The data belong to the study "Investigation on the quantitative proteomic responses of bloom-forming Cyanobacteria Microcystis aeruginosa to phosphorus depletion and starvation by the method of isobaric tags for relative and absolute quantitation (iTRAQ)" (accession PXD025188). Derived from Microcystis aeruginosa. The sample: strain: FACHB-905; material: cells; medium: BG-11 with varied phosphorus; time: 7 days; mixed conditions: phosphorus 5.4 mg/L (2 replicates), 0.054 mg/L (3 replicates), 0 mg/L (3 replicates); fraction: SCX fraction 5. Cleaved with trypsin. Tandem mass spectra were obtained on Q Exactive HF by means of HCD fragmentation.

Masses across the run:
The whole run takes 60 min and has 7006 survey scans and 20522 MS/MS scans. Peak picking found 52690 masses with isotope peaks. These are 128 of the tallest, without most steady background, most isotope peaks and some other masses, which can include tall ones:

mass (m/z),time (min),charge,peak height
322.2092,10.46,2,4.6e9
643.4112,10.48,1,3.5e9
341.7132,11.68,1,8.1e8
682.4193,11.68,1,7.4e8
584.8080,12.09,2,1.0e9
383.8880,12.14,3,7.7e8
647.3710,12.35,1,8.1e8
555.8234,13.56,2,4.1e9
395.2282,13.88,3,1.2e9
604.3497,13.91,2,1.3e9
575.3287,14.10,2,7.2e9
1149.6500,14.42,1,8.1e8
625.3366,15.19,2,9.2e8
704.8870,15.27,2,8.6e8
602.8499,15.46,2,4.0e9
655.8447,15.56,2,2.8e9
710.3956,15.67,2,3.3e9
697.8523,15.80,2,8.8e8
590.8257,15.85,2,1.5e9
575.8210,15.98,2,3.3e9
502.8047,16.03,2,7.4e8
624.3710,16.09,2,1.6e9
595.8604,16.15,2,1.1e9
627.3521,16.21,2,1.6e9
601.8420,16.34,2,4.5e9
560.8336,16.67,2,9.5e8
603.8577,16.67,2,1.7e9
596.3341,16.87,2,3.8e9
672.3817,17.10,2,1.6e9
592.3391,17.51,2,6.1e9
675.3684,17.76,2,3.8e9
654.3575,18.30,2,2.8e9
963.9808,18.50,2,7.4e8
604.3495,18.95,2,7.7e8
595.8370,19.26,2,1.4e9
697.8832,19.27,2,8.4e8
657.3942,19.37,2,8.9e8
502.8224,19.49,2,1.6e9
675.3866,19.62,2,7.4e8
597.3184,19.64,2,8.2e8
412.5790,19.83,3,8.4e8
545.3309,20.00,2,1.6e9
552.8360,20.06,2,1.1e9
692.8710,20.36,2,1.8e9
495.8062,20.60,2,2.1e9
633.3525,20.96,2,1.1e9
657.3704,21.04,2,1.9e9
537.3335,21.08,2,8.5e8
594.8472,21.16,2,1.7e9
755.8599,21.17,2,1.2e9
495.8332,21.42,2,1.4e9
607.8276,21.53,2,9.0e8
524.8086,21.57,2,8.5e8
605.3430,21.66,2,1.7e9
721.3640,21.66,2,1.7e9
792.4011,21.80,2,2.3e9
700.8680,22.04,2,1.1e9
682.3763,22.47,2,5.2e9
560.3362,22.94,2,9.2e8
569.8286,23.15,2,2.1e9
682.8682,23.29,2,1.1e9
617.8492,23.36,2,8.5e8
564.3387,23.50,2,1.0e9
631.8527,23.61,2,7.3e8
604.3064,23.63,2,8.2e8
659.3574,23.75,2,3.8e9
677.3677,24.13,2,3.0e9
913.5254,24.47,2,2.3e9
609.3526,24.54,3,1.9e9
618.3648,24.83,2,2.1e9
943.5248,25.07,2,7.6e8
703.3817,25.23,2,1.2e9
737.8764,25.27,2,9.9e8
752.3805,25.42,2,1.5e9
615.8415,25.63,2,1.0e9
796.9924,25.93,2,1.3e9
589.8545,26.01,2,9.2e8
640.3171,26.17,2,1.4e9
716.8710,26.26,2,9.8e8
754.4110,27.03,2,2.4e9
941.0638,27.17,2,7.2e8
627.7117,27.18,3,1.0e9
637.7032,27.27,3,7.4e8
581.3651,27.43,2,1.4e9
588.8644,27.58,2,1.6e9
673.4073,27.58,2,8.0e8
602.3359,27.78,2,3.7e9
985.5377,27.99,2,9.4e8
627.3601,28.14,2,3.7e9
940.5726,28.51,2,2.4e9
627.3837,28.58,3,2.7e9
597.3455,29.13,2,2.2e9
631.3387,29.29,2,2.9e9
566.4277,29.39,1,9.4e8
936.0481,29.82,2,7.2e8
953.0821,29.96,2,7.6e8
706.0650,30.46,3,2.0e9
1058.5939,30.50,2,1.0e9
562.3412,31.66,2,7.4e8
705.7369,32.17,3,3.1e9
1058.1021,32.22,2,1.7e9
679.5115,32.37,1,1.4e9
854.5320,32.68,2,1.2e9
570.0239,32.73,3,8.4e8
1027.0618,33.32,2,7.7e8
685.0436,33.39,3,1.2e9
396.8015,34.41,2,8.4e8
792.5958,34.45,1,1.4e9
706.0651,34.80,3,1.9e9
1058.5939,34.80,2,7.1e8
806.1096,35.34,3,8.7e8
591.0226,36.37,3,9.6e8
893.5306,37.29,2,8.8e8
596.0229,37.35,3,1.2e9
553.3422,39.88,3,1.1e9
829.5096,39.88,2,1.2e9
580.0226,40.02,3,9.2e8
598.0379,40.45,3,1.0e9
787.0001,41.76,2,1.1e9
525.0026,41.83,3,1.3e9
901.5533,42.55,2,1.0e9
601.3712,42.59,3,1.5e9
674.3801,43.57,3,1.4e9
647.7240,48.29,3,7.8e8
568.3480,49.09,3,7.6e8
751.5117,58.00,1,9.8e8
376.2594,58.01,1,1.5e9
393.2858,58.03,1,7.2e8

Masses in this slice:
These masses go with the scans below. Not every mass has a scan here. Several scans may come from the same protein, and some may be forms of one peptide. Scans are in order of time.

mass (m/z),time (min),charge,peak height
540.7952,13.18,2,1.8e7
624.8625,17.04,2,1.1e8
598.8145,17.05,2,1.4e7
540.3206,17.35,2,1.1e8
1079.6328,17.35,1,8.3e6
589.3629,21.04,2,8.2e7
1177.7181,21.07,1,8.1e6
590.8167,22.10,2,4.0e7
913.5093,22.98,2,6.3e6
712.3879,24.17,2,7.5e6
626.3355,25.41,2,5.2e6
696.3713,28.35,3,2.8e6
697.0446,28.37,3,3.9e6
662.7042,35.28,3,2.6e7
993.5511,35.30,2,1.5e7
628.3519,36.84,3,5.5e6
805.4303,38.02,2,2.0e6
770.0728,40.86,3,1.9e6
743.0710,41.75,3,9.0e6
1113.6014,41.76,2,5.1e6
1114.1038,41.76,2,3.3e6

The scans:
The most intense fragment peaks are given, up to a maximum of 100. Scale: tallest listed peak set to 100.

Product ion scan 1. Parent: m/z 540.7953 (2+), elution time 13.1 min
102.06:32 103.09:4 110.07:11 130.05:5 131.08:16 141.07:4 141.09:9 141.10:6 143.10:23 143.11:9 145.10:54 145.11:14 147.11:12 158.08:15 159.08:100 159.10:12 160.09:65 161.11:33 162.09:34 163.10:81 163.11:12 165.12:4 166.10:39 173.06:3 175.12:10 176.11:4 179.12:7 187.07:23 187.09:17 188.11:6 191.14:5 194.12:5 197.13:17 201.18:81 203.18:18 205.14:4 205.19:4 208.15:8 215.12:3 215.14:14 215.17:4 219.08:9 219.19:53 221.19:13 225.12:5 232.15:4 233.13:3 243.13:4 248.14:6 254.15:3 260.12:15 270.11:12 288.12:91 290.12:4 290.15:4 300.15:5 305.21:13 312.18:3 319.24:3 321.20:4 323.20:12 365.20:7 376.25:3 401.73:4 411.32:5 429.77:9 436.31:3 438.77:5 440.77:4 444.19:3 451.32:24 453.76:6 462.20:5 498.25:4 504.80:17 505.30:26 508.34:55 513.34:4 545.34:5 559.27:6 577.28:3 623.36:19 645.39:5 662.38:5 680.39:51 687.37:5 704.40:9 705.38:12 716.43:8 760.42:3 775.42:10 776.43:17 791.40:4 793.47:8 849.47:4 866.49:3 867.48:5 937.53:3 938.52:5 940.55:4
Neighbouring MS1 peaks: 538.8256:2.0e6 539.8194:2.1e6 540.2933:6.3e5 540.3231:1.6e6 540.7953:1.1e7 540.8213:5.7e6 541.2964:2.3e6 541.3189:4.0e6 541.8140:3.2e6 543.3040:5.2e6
Identified fragments: 451.32 [y(1)], 508.34 [y(2)], 623.36 [y(3)], 680.39 [y(4)], 793.47 [y(5)], 159.08 [b(2)], 288.12 [b(3)], 662.38 [y(4)-H2O], 141.07 [b(2)-H2O], 270.11 [b(3)-H2O], 131.08 [a(2)], 260.12 [a(3)], 300.15 [internal GEI], 102.06 [Imm-E], 305.21 [tag ion]
Proposed peptide: TGEIGDGK[iTRAQ8plex]
Confidence: 99%
Protein: Nitrogen regulatory protein P-II (glnB, B0JI06)

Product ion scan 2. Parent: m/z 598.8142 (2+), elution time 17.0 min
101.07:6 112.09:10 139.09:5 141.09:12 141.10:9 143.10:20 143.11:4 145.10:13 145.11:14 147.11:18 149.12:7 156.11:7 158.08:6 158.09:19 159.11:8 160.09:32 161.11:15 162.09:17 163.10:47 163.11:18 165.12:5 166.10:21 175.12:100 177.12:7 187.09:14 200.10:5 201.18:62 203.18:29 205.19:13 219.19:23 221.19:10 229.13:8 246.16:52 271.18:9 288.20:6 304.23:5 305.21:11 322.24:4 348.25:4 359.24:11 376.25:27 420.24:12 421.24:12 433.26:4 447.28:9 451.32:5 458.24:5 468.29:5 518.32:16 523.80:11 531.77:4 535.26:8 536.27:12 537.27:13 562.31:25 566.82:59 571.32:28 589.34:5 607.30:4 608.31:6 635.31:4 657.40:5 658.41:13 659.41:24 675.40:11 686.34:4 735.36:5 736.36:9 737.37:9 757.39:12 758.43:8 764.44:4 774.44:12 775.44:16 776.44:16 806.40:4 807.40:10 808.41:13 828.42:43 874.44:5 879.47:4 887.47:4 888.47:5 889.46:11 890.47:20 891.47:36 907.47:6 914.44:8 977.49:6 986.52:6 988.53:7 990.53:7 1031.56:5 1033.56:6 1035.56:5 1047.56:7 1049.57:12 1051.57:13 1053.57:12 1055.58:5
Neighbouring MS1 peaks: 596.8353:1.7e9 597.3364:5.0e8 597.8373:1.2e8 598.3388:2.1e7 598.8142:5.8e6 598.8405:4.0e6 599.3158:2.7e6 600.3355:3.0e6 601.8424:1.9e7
Identified fragments: 175.12 [y(1)], 246.16 [y(2)], 635.31 [y(5)], 376.25 [b(1)], 447.28 [b(2)], 562.31 [b(3)], 675.40 [b(4)], 158.09 [y(1)-NH3], 229.13 [y(2)-NH3], 458.24 [y(4)-CH4SO], 571.32 [y(5)-CH4SO], 686.34 [y(6)-CH4SO], 758.43 [b(5)-CH4SO], 887.47 [b(6)-CH4SO], 348.25 [a(1)], 566.82 [prec-CH4SO^2], 112.09 [Imm-R-NH3], 305.21 [tag ion], 888.47 [b(6)-CH4SO M+1]
Proposed peptide: [iTRAQ8plex]-AADLM[Oxidation]EAR
Confidence: 98%
Protein: L-glutamate gamma-semialdehyde dehydrogenase (putA, B0JY14)

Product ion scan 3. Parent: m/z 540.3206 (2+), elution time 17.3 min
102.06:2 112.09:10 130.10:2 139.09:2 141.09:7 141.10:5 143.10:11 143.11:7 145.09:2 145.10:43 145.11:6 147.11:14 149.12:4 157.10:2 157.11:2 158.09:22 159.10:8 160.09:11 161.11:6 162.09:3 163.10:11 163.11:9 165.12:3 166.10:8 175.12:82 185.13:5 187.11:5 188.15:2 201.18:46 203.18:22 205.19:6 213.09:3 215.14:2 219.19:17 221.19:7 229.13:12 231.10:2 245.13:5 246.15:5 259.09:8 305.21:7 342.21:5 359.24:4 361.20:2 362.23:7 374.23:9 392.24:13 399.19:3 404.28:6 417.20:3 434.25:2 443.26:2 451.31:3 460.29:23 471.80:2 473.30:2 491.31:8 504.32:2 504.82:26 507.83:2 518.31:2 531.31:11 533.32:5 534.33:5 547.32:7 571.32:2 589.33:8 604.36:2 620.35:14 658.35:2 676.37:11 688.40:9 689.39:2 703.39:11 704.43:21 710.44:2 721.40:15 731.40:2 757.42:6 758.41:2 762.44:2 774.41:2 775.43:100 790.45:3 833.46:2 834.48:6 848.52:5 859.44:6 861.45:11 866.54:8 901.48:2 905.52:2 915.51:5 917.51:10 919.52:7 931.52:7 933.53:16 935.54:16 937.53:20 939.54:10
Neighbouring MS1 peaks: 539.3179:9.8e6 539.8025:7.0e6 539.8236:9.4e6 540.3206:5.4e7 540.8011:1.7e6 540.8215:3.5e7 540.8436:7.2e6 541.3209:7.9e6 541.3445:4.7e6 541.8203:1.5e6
Identified fragments: 175.12 [y(1)], 246.15 [y(2)], 359.24 [y(3)], 460.29 [y(4)], 589.33 [y(5)], 688.40 [y(6)], 392.24 [b(1)], 491.31 [b(2)], 620.35 [b(3)], 721.40 [b(4)], 834.48 [b(5)], 905.52 [b(6)], 157.11 [y(1)-H2O], 158.09 [y(1)-NH3], 229.13 [y(2)-NH3], 342.21 [y(3)-NH3], 443.26 [y(4)-NH3], 571.32 [y(5)-H2O], 473.30 [b(2)-H2O], 703.39 [b(4)-H2O], 531.31 [prec-H2O^2], 102.06 [Imm-E], 112.09 [Imm-R-NH3], 305.21 [tag ion]
Proposed peptide: [iTRAQ8plex]-SVETLAR
Confidence: 99%
Protein: L-glutamate gamma-semialdehyde dehydrogenase (putA, B0JY14)

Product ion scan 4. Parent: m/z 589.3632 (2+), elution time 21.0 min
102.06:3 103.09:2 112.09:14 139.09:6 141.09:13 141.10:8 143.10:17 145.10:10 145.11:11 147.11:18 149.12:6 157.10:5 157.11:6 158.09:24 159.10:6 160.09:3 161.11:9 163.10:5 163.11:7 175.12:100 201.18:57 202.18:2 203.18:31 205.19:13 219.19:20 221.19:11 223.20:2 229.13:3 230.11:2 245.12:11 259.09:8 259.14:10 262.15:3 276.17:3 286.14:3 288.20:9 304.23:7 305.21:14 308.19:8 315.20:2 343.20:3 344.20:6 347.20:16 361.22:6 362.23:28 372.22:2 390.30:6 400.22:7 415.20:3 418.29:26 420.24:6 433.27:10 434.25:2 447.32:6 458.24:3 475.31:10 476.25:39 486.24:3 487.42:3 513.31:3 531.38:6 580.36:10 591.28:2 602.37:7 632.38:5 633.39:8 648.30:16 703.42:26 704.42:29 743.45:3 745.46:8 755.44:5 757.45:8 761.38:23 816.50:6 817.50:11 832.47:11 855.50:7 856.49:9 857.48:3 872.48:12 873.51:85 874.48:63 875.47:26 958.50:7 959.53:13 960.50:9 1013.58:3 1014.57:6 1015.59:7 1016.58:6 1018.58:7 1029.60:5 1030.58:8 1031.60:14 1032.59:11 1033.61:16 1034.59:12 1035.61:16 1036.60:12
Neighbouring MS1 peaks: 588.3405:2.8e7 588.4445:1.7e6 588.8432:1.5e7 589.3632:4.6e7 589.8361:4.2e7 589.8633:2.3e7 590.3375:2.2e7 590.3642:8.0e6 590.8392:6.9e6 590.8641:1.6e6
Identified fragments: 175.12 [y(1)], 262.15 [y(2)], 361.22 [y(3)], 602.37 [y(6)], 703.42 [y(7)], 816.50 [y(8)], 362.23 [b(1)], 475.31 [b(2)], 633.39 [b(4)], 704.42 [b(5)], 817.50 [b(6)], 157.11 [y(1)-H2O], 158.09 [y(1)-NH3], 245.12 [y(2)-NH3], 344.20 [y(3)-NH3], 343.20 [y(7)-H2O^2], 447.32 [a(2)], 580.36 [prec-H2O^2], 230.11 [internal TGA], 112.09 [Imm-R-NH3]
Proposed peptide: [iTRAQ8plex]-GITGAIVSR
Confidence: 99%
Protein: L-glutamate gamma-semialdehyde dehydrogenase (putA, B0JY14)

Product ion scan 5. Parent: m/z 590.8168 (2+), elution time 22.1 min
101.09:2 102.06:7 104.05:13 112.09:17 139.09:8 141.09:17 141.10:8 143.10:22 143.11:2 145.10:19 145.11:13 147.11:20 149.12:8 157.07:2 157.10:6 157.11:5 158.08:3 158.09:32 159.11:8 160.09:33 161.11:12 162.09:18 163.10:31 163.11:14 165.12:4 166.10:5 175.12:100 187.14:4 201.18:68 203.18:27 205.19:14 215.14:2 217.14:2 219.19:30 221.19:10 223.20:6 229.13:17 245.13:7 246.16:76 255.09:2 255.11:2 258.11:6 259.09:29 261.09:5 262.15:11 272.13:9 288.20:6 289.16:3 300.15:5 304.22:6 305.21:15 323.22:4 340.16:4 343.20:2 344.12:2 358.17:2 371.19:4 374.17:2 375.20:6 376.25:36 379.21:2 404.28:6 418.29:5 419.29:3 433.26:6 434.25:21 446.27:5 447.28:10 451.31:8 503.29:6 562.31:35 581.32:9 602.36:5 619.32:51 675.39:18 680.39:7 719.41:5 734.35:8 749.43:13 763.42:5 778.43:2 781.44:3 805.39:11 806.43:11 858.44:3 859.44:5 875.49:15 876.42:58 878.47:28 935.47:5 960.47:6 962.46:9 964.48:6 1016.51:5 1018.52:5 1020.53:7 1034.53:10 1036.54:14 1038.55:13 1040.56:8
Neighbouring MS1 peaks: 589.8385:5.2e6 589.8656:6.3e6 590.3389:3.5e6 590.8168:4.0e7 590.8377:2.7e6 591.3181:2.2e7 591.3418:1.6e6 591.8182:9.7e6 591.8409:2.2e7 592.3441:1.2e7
Compared with scan 2, this peptide measures about 15.99 Da lighter. The peaks in common include that scan's b(1), b(2), b(3), b(4), y(1) and y(2). Shifted by that mass: that scan's y(5) to 619.32.
Identified fragments: 175.12 [y(1)], 246.16 [y(2)], 375.20 [y(3)], 619.32 [y(5)], 734.35 [y(6)], 805.39 [y(7)], 376.25 [b(1)], 447.28 [b(2)], 562.31 [b(3)], 675.39 [b(4)], 806.43 [b(5)], 935.47 [b(6)], 157.11 [y(1)-H2O], 158.09 [y(1)-NH3], 229.13 [y(2)-NH3], 358.17 [y(3)-NH3], 419.29 [a(2)], 300.15 [internal ADL], 374.17 [internal LME], 102.06 [Imm-E], 104.05 [Imm-M], 112.09 [Imm-R-NH3], 305.21 [tag ion]
Proposed peptide: [iTRAQ8plex]-AADLMEAR
Confidence: 99%
Protein: L-glutamate gamma-semialdehyde dehydrogenase (putA, B0JY14)

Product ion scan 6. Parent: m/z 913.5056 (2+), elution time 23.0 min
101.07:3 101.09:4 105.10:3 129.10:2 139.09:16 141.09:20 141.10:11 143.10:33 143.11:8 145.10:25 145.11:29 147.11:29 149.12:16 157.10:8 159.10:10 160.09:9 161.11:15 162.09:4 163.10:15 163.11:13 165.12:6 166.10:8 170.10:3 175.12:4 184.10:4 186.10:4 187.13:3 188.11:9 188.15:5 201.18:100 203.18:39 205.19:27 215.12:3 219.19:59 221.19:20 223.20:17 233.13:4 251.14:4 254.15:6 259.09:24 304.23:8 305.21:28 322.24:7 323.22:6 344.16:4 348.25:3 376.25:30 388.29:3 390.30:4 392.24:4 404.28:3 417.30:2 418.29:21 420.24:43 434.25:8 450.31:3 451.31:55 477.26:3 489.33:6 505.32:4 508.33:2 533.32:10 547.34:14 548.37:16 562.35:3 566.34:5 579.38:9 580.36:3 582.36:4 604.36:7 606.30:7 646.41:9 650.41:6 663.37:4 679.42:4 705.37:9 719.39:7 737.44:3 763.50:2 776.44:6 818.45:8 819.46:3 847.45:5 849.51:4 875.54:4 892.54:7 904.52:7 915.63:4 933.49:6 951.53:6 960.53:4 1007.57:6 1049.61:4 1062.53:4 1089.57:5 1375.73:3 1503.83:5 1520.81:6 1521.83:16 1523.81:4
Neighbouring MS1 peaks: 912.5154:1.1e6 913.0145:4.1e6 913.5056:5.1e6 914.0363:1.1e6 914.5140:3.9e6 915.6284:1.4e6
Identified fragments: 451.31 [y(1)], 579.38 [y(3)], 650.41 [y(4)], 737.44 [y(5)], 376.25 [b(1)], 489.33 [b(2)], 604.36 [b(3)], 719.39 [b(4)], 847.45 [b(5)], 960.53 [b(6)], 1089.57 [b(7)], 505.32 [y(2)-NH3], 562.35 [y(3)-NH3], 348.25 [a(1)], 101.07 [Imm-Q]
Proposed peptide: [iTRAQ8plex]-ALDDQLESAGAK[iTRAQ8plex]
Confidence: 90%
Protein: VWFA domain-containing protein (MAE_06250, B0JPD6)

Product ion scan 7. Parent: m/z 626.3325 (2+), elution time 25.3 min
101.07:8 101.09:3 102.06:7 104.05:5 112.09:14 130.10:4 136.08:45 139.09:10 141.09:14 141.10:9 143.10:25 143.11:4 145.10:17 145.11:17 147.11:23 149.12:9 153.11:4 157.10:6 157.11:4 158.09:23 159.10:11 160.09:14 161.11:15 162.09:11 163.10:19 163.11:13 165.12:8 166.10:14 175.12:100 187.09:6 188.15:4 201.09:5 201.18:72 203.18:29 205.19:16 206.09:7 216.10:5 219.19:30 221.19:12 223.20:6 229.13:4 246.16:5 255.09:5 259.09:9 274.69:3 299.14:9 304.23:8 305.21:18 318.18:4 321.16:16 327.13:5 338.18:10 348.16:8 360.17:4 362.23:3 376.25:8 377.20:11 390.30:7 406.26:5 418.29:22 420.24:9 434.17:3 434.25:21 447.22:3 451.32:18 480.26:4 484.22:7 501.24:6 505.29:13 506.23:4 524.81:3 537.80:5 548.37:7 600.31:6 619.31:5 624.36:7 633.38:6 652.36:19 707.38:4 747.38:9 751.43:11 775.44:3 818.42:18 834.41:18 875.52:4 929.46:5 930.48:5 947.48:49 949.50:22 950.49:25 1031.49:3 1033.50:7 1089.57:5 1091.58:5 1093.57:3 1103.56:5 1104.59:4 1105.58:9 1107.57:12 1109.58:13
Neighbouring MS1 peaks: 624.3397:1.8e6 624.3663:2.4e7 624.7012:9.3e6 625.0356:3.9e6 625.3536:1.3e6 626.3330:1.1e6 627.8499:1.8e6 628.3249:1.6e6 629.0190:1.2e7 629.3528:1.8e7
Identified fragments: 175.12 [y(1)], 338.18 [y(2)], 501.24 [y(3)], 600.31 [y(4)], 747.38 [y(5)], 818.42 [y(6)], 434.25 [b(1)], 505.29 [b(2)], 652.36 [b(3)], 751.43 [b(4)], 157.11 [y(1)-H2O], 158.09 [y(1)-NH3], 321.16 [y(2)-NH3], 484.22 [y(3)-NH3], 406.26 [a(1)], 624.36 [a(3)], 318.18 [internal AFV], 102.06 [Imm-E], 112.09 [Imm-R-NH3], 136.08 [Imm-Y], 305.21 [tag ion]
Proposed peptide: [iTRAQ8plex]-EAFVYYR
Confidence: 90%
Protein: Photosystem I assembly protein Ycf3 (ycf3, B0JVY3)

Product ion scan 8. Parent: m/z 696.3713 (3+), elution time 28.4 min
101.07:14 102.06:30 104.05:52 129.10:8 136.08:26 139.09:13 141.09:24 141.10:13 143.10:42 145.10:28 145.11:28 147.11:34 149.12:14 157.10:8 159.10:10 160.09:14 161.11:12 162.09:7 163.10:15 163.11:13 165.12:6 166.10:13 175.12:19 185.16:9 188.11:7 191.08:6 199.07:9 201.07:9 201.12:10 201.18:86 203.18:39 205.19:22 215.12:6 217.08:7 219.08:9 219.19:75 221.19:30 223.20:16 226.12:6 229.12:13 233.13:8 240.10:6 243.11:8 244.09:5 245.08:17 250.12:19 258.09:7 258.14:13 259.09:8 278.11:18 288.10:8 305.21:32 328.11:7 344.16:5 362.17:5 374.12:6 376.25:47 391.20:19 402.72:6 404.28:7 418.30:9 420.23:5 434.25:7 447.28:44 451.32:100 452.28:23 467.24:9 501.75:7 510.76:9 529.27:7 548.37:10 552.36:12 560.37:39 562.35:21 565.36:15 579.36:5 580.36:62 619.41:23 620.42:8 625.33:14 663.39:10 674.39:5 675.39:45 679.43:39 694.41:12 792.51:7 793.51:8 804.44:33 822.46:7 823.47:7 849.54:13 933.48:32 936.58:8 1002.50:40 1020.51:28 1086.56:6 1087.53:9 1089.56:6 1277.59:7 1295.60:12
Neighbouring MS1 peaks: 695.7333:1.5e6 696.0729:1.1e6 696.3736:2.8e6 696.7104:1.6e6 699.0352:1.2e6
Identified fragments: 451.32 [y(1)], 580.36 [y(2)], 679.43 [y(3)], 792.51 [y(4)], 849.54 [y(5)], 936.58 [y(6)], 376.25 [b(1)], 447.28 [b(2)], 560.37 [b(3)], 675.39 [b(4)], 804.44 [b(5)], 933.48 [b(6)], 1020.51 [b(7)], 1295.60 [b(10)], 562.35 [y(2)-H2O], 1002.50 [b(7)-H2O], 1277.59 [b(10)-H2O], 258.14 [internal SGL], 374.12 [internal DEE], 102.06 [Imm-E], 104.05 [Imm-M], 305.21 [tag ion]
Proposed peptide: [iTRAQ8plex]-AAIDEESMSGLVEK[iTRAQ8plex]
Confidence: 99%
Protein: CopG family transcriptional regulator (MAE_26810, B0JIK5)

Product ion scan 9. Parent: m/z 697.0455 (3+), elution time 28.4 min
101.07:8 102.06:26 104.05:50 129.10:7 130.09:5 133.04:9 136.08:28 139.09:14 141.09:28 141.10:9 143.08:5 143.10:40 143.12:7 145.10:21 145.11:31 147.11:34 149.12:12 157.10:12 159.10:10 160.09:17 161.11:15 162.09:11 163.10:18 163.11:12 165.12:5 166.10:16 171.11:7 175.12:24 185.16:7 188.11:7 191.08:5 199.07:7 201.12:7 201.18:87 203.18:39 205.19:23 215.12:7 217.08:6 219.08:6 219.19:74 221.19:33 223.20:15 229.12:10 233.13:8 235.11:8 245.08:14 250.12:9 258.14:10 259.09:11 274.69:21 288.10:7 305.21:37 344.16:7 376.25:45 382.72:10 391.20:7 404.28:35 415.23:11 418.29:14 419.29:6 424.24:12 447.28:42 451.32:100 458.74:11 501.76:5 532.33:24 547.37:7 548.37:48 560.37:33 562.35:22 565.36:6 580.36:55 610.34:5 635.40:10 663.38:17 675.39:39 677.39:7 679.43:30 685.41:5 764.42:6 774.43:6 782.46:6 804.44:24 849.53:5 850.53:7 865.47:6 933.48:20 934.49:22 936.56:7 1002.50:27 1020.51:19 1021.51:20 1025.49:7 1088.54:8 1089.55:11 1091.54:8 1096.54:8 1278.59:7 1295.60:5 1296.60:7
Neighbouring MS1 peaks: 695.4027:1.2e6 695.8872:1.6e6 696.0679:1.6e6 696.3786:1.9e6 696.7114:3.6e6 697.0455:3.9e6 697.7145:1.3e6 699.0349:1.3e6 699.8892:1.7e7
Identified fragments: 451.32 [y(1)], 580.36 [y(2)], 679.43 [y(3)], 849.53 [y(5)], 936.56 [y(6)], 376.25 [b(1)], 447.28 [b(2)], 560.37 [b(3)], 675.39 [b(4)], 804.44 [b(5)], 933.48 [b(6)], 1020.51 [b(7)], 1295.60 [b(10)], 562.35 [y(2)-H2O], 1002.50 [b(7)-H2O], 419.29 [a(2)], 258.14 [internal SGL], 102.06 [Imm-E], 104.05 [Imm-M], 305.21 [tag ion], 850.53 [y(5) M+1], 934.49 [b(6) M+1], 1021.51 [b(7) M+1], 1296.60 [b(10) M+1]
Proposed peptide: [iTRAQ8plex]-AAIDEESMSGLVEK[iTRAQ8plex] via the M+2 peak
Confidence: 99%
Protein: CopG family transcriptional regulator (MAE_26810, B0JIK5)

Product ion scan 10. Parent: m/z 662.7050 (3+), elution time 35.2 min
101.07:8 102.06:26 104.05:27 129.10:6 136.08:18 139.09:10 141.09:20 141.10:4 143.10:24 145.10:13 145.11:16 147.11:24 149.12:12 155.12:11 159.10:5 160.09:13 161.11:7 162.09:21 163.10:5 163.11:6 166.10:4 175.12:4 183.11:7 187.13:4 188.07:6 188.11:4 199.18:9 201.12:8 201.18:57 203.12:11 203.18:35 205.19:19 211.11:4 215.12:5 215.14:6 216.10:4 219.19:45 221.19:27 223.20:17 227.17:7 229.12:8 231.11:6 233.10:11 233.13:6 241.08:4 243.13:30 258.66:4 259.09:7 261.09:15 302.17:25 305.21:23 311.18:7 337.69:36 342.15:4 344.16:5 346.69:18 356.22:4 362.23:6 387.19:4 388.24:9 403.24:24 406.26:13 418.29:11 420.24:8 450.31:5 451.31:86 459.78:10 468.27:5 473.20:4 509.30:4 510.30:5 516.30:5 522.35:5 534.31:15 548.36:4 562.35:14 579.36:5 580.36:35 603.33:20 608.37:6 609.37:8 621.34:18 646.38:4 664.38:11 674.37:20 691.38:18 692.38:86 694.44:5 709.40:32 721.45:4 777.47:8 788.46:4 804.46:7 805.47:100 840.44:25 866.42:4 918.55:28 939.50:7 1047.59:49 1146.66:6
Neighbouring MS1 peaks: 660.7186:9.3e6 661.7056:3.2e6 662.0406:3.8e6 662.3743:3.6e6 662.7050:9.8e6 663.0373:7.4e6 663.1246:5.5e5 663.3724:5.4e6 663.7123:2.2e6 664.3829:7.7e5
Identified fragments: 451.31 [y(1)], 580.36 [y(2)], 709.40 [y(3)], 840.44 [y(4)], 939.50 [y(5)], 406.26 [b(1)], 534.31 [b(2)], 621.34 [b(3)], 692.38 [b(4)], 805.47 [b(5)], 918.55 [b(6)], 1047.59 [b(7)], 1146.66 [b(8)], 562.35 [y(2)-H2O], 691.38 [y(3)-H2O], 516.30 [b(2)-H2O], 603.33 [b(3)-H2O], 674.37 [b(4)-H2O], 777.47 [a(5)], 199.18 [internal LL-CO], 201.12 [internal EV-CO], 203.12 [internal VM-CO], 211.11 [internal EV-H2O], 215.14 [internal LE-CO], 216.10 [internal QS], 227.17 [internal LL], 229.12 [internal EV], 231.11 [internal VM], 233.10 [internal ME-CO], 241.08 [internal EE-H2O], 243.13 [internal LE], 259.09 [internal EE], 261.09 [internal ME], 356.22 [internal LLE], 101.07 [Imm-Q], 102.06 [Imm-E], 104.05 [Imm-M], 305.21 [tag ion]
Proposed peptide: [iTRAQ8plex]-TQSALLEVMEEK[iTRAQ8plex]
Confidence: 99%
Protein: Magnesium chelatase (MAE_36700, B0JNR2)

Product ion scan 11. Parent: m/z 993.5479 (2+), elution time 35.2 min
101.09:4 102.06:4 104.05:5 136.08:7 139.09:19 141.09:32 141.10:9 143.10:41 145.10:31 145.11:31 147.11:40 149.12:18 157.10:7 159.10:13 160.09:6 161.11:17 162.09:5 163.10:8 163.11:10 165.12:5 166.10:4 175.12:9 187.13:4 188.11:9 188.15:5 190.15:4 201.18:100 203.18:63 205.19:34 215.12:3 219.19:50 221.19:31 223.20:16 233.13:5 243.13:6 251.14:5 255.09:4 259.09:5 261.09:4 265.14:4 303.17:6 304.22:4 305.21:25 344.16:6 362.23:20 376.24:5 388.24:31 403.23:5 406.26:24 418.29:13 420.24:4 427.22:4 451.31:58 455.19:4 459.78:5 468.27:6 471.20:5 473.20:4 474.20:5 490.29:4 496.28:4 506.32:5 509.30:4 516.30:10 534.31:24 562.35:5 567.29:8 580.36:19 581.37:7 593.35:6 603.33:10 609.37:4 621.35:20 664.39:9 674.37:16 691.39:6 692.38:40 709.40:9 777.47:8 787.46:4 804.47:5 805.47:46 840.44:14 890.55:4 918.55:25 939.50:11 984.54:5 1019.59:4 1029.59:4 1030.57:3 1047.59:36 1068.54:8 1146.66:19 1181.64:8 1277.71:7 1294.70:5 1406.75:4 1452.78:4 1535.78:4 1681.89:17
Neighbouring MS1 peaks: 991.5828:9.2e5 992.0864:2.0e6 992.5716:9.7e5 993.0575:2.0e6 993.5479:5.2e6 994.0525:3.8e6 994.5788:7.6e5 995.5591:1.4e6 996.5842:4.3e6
Same neutral mass as scan 10, at another charge and at about the same time. The peaks in common include that scan's b(6), b(7), b(8), y(1), y(2), y(3), y(4) and y(5).
Identified fragments: 451.31 [y(1)], 580.36 [y(2)], 709.40 [y(3)], 840.44 [y(4)], 939.50 [y(5)], 1068.54 [y(6)], 1181.64 [y(7)], 1294.70 [y(8)], 1452.78 [y(10)], 406.26 [b(1)], 534.31 [b(2)], 621.35 [b(3)], 692.38 [b(4)], 805.47 [b(5)], 918.55 [b(6)], 1047.59 [b(7)], 1146.66 [b(8)], 1277.71 [b(9)], 1406.75 [b(10)], 1535.78 [b(11)], 562.35 [y(2)-H2O], 691.39 [y(3)-H2O], 516.30 [b(2)-H2O], 603.33 [b(3)-H2O], 674.37 [b(4)-H2O], 787.46 [b(5)-H2O], 1029.59 [b(7)-H2O], 1030.57 [b(7)-NH3], 506.32 [a(2)], 593.35 [a(3)], 664.39 [a(4)], 777.47 [a(5)], 1019.59 [a(7)], 984.54 [prec-H2O^2], 102.06 [Imm-E], 104.05 [Imm-M], 305.21 [tag ion]
Proposed peptide: [iTRAQ8plex]-TQSALLEVMEEK[iTRAQ8plex]
Confidence: 90%
Protein: Magnesium chelatase (MAE_36700, B0JNR2)

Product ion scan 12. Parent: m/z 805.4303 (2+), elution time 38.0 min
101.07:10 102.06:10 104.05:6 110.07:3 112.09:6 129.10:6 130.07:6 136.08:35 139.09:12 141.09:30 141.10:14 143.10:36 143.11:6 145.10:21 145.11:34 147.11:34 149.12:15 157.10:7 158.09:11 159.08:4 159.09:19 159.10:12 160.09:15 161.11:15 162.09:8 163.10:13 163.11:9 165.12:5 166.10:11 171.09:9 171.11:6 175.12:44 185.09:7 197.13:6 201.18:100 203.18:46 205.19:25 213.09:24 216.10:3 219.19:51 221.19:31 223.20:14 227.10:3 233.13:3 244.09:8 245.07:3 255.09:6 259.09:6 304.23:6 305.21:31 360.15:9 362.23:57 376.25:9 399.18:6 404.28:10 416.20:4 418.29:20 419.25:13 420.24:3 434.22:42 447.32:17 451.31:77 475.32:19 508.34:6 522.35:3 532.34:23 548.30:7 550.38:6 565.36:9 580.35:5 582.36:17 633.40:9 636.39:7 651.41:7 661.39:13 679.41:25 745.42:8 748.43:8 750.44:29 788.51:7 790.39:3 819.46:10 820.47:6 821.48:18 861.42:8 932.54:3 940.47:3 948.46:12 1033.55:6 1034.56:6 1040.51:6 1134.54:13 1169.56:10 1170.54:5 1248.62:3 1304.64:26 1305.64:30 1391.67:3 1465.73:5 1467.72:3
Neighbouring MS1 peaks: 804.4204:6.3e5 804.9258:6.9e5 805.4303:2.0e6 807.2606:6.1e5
Identified fragments: 175.12 [y(1)], 434.22 [y(3)], 790.39 [y(6)], 861.42 [y(7)], 948.46 [y(8)], 1134.54 [y(9)], 362.23 [b(1)], 475.32 [b(2)], 661.39 [b(3)], 748.43 [b(4)], 819.46 [b(5)], 932.54 [b(6)], 158.09 [y(1)-NH3], 416.20 [y(3)-H2O], 447.32 [a(2)], 633.40 [a(3)], 101.07 [Imm-Q], 104.05 [Imm-M], 112.09 [Imm-R-NH3], 159.09 [Imm-W], 305.21 [tag ion]
Proposed peptide: [iTRAQ8plex]-GLWSALQDQMR via the M+1 peak
Confidence: 99%
Protein: L-glutamate gamma-semialdehyde dehydrogenase (putA, B0JY14)

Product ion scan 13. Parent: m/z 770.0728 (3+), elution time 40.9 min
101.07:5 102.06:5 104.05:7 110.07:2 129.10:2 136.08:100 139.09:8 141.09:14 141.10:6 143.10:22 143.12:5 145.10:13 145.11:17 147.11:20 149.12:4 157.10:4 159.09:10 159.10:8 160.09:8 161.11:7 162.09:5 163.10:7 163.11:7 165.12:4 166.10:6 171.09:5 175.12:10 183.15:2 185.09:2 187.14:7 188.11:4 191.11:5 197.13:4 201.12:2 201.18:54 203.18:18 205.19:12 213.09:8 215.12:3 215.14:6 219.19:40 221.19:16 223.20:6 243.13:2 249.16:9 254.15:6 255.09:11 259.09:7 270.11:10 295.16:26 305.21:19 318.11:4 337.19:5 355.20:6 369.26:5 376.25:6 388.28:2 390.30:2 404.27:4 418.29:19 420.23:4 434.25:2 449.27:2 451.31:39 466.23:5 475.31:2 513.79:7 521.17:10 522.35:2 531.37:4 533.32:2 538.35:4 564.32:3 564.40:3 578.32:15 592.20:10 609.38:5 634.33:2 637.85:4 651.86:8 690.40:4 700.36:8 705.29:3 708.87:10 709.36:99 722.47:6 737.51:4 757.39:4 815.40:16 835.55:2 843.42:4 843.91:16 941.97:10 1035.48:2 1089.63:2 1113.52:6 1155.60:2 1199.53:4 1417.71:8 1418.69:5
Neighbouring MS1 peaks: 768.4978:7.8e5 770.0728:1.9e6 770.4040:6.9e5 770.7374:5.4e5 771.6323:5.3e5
Identified fragments: 295.16 [y(2)], 737.51 [b(1)], 369.26 [b(1)^2], 449.27 [b(2)^2], 513.79 [b(3)^2], 578.32 [b(4)^2], 651.86 [b(5)^2], 1417.71 [b(6)], 709.36 [b(6)^2], 815.40 [b(8)^2], 843.91 [b(9)^2], 700.36 [b(6)-H2O^2], 941.97 [b(11)-H2O^2], 270.11 [internal PDG], 102.06 [Imm-E], 136.08 [Imm-Y], 305.21 [tag ion]
Proposed peptide: [iTRAQ8plex]-K[iTRAQ8plex]C[Carbamidomethyl]EEFDPDGITIYL
Confidence: 99%
Protein: VWFA domain-containing protein (MAE_06250, B0JPD6)

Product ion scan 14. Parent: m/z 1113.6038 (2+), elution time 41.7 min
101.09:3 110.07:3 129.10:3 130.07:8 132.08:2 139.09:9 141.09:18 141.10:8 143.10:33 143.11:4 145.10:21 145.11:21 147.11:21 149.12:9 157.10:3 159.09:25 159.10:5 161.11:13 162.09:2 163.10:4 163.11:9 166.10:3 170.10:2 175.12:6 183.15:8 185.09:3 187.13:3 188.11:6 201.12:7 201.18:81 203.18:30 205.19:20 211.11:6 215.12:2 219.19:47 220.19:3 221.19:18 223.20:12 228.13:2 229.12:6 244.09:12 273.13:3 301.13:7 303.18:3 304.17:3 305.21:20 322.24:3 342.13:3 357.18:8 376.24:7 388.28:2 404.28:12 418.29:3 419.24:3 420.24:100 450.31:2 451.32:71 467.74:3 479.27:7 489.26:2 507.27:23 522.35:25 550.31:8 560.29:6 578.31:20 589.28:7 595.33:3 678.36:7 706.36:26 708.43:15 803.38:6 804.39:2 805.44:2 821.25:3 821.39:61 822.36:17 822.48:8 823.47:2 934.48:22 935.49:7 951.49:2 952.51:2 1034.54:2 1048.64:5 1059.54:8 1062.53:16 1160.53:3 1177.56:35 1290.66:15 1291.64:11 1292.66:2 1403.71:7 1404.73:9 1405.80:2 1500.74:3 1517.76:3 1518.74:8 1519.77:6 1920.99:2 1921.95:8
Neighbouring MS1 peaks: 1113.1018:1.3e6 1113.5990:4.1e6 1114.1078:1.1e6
Identified fragments: 451.32 [y(1)], 522.35 [y(2)], 708.43 [y(3)], 822.48 [y(4)], 1048.64 [y(6)], 420.24 [b(1)], 507.27 [b(2)], 578.31 [b(3)], 706.36 [b(4)], 821.39 [b(5)], 934.48 [b(6)], 1062.53 [b(7)], 1177.56 [b(8)], 1290.66 [b(9)], 1403.71 [b(10)], 1517.76 [b(11)], 805.44 [y(4)-NH3], 489.26 [b(2)-H2O], 560.29 [b(3)-H2O], 803.38 [b(5)-H2O], 1160.53 [b(8)-NH3], 1500.74 [b(11)-NH3], 479.27 [a(2)], 550.31 [a(3)], 1034.54 [a(7)], 201.12 [internal DL-CO], 228.13 [internal IN], 229.12 [internal DL], 244.09 [internal QD], 273.13 [internal NW-CO], 301.13 [internal NW], 357.18 [internal QDL], 159.09 [Imm-W], 305.21 [tag ion]
Proposed peptide: [iTRAQ8plex]-DSAQDLQDLINWAK[iTRAQ8plex] via the M+1 peak
Confidence: 99%
Protein: L-glutamate gamma-semialdehyde dehydrogenase (putA, B0JY14)

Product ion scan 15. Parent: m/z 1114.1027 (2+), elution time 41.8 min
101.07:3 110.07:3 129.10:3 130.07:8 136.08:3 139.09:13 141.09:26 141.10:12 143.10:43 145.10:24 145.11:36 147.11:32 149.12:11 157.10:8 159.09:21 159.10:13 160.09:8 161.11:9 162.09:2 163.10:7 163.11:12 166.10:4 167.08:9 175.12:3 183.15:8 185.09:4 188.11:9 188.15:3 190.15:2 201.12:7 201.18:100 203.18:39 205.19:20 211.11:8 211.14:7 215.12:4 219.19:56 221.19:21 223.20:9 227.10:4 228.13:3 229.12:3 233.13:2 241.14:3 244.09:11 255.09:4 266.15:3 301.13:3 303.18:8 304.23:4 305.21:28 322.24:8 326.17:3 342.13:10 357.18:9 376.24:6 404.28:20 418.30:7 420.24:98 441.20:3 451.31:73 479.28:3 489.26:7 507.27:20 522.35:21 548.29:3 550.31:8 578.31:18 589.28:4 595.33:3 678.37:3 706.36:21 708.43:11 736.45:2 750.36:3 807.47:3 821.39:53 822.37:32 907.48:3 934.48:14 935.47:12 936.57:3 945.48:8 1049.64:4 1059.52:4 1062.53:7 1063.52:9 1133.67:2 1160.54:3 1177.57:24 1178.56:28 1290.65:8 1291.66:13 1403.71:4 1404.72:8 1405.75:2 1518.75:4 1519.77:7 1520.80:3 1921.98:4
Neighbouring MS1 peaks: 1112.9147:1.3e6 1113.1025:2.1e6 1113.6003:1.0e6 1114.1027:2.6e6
Identified fragments: 451.31 [y(1)], 522.35 [y(2)], 708.43 [y(3)], 1520.80 [y(10)], 420.24 [b(1)], 507.27 [b(2)], 578.31 [b(3)], 706.36 [b(4)], 821.39 [b(5)], 934.48 [b(6)], 1062.53 [b(7)], 1177.57 [b(8)], 1290.65 [b(9)], 1403.71 [b(10)], 1518.75 [b(11)], 489.26 [b(2)-H2O], 1160.54 [b(8)-NH3], 479.28 [a(2)], 550.31 [a(3)], 678.37 [a(4)], 357.18 [internal QDL], 101.07 [Imm-Q], 159.09 [Imm-W], 305.21 [tag ion], 1063.52 [b(7) M+1], 1178.56 [b(8) M+1], 1291.66 [b(9) M+1], 1404.72 [b(10) M+1]
Proposed peptide: [iTRAQ8plex]-DSAQDLQDLIN[Deamidated]WAK[iTRAQ8plex] via the M+1 peak
Confidence: 65%
Next best: [iTRAQ8plex]-DSAQDLQDLINWAK[iTRAQ8plex] via the M+2 peak (25%)
Protein: L-glutamate gamma-semialdehyde dehydrogenase (putA, B0JY14)

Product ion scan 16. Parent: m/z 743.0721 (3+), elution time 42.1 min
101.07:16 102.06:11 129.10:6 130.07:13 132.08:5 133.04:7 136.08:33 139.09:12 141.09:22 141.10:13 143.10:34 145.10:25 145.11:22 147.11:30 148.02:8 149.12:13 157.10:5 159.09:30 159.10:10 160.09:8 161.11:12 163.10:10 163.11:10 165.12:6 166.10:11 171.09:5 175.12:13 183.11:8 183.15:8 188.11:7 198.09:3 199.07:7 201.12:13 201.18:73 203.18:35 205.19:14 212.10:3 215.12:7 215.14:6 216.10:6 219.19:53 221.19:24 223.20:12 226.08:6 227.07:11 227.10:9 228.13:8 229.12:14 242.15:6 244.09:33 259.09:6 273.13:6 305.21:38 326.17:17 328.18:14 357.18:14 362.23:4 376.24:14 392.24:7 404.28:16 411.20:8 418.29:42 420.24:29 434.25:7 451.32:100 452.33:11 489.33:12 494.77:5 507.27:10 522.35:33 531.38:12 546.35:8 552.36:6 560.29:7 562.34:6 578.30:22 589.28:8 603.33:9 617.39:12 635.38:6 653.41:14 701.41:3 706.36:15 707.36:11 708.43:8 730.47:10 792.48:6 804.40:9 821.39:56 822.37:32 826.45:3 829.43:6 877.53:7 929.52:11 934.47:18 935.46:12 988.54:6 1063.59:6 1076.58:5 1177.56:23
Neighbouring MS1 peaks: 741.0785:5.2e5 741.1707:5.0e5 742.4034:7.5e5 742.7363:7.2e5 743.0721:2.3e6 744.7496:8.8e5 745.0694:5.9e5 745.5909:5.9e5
Identified fragments: 451.32 [y(1)], 522.35 [y(2)], 708.43 [y(3)], 420.24 [b(1)], 507.27 [b(2)], 578.30 [b(3)], 706.36 [b(4)], 821.39 [b(5)], 934.47 [b(6)], 1177.56 [b(8)], 560.29 [b(3)-H2O], 392.24 [a(1)], 357.18 [internal QDL], 101.07 [Imm-Q], 159.09 [Imm-W], 305.21 [tag ion]
Proposed peptide: [iTRAQ8plex]-DSAQDLQDLINWAK[iTRAQ8plex] via the M+2 peak
Confidence: 95%
Protein: L-glutamate gamma-semialdehyde dehydrogenase (putA, B0JY14)

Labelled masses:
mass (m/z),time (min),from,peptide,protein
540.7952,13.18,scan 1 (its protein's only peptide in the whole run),TGEIGDGK[iTRAQ8plex],glnB (rests on one peptide)
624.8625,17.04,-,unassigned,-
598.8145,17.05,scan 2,[iTRAQ8plex]-AADLM[Oxidation]EAR,putA
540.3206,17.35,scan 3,[iTRAQ8plex]-SVETLAR,putA
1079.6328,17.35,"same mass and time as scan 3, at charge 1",[iTRAQ8plex]-SVETLAR,putA
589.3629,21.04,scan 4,[iTRAQ8plex]-GITGAIVSR,putA
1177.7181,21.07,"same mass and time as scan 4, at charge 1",[iTRAQ8plex]-GITGAIVSR,putA
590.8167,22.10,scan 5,[iTRAQ8plex]-AADLMEAR,putA
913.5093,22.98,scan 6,[iTRAQ8plex]-ALDDQLESAGAK[iTRAQ8plex],VWFA domain-containing protein (B0JPD6)
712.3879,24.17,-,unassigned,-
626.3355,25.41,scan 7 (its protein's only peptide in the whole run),[iTRAQ8plex]-EAFVYYR,ycf3 (rests on one peptide)
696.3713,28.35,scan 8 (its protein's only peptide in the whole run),[iTRAQ8plex]-AAIDEESMSGLVEK[iTRAQ8plex],CopG family transcriptional regulator (B0JIK5) (rests on one peptide)
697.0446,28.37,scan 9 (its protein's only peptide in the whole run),[iTRAQ8plex]-AAIDEESMSGLVEK[iTRAQ8plex] via the M+2 peak,CopG family transcriptional regulator (B0JIK5) (rests on one peptide)
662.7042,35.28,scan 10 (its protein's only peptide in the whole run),[iTRAQ8plex]-TQSALLEVMEEK[iTRAQ8plex],Magnesium chelatase (B0JNR2) (rests on one peptide)
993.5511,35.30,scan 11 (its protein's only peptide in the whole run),[iTRAQ8plex]-TQSALLEVMEEK[iTRAQ8plex],Magnesium chelatase (B0JNR2) (rests on one peptide)
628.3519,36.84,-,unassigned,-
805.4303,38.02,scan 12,[iTRAQ8plex]-GLWSALQDQMR via the M+1 peak,putA
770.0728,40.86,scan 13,[iTRAQ8plex]-K[iTRAQ8plex]C[Carbamidomethyl]EEFDPDGITIYL,VWFA domain-containing protein (B0JPD6)
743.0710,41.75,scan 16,[iTRAQ8plex]-DSAQDLQDLINWAK[iTRAQ8plex] via the M+2 peak,putA
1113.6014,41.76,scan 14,[iTRAQ8plex]-DSAQDLQDLINWAK[iTRAQ8plex] via the M+1 peak,putA
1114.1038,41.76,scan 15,[iTRAQ8plex]-DSAQDLQDLIN[Deamidated]WAK[iTRAQ8plex] via the M+1 peak (uncertain),putA

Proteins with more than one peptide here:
- Scans 2, 3, 4, 5, 12, 14, 15 and 16: 5 peptides of L-glutamate gamma-semialdehyde dehydrogenase (putA, B0JY14). These scans cover residues 31-41, 119-125, 288-301, 568-575 and 935-943 of its 989 residues.
- Scans 6 and 13: 2 peptides of VWFA domain-containing protein (MAE_06250, B0JPD6). These scans cover residues 42-55 and 163-174 of its 201 residues.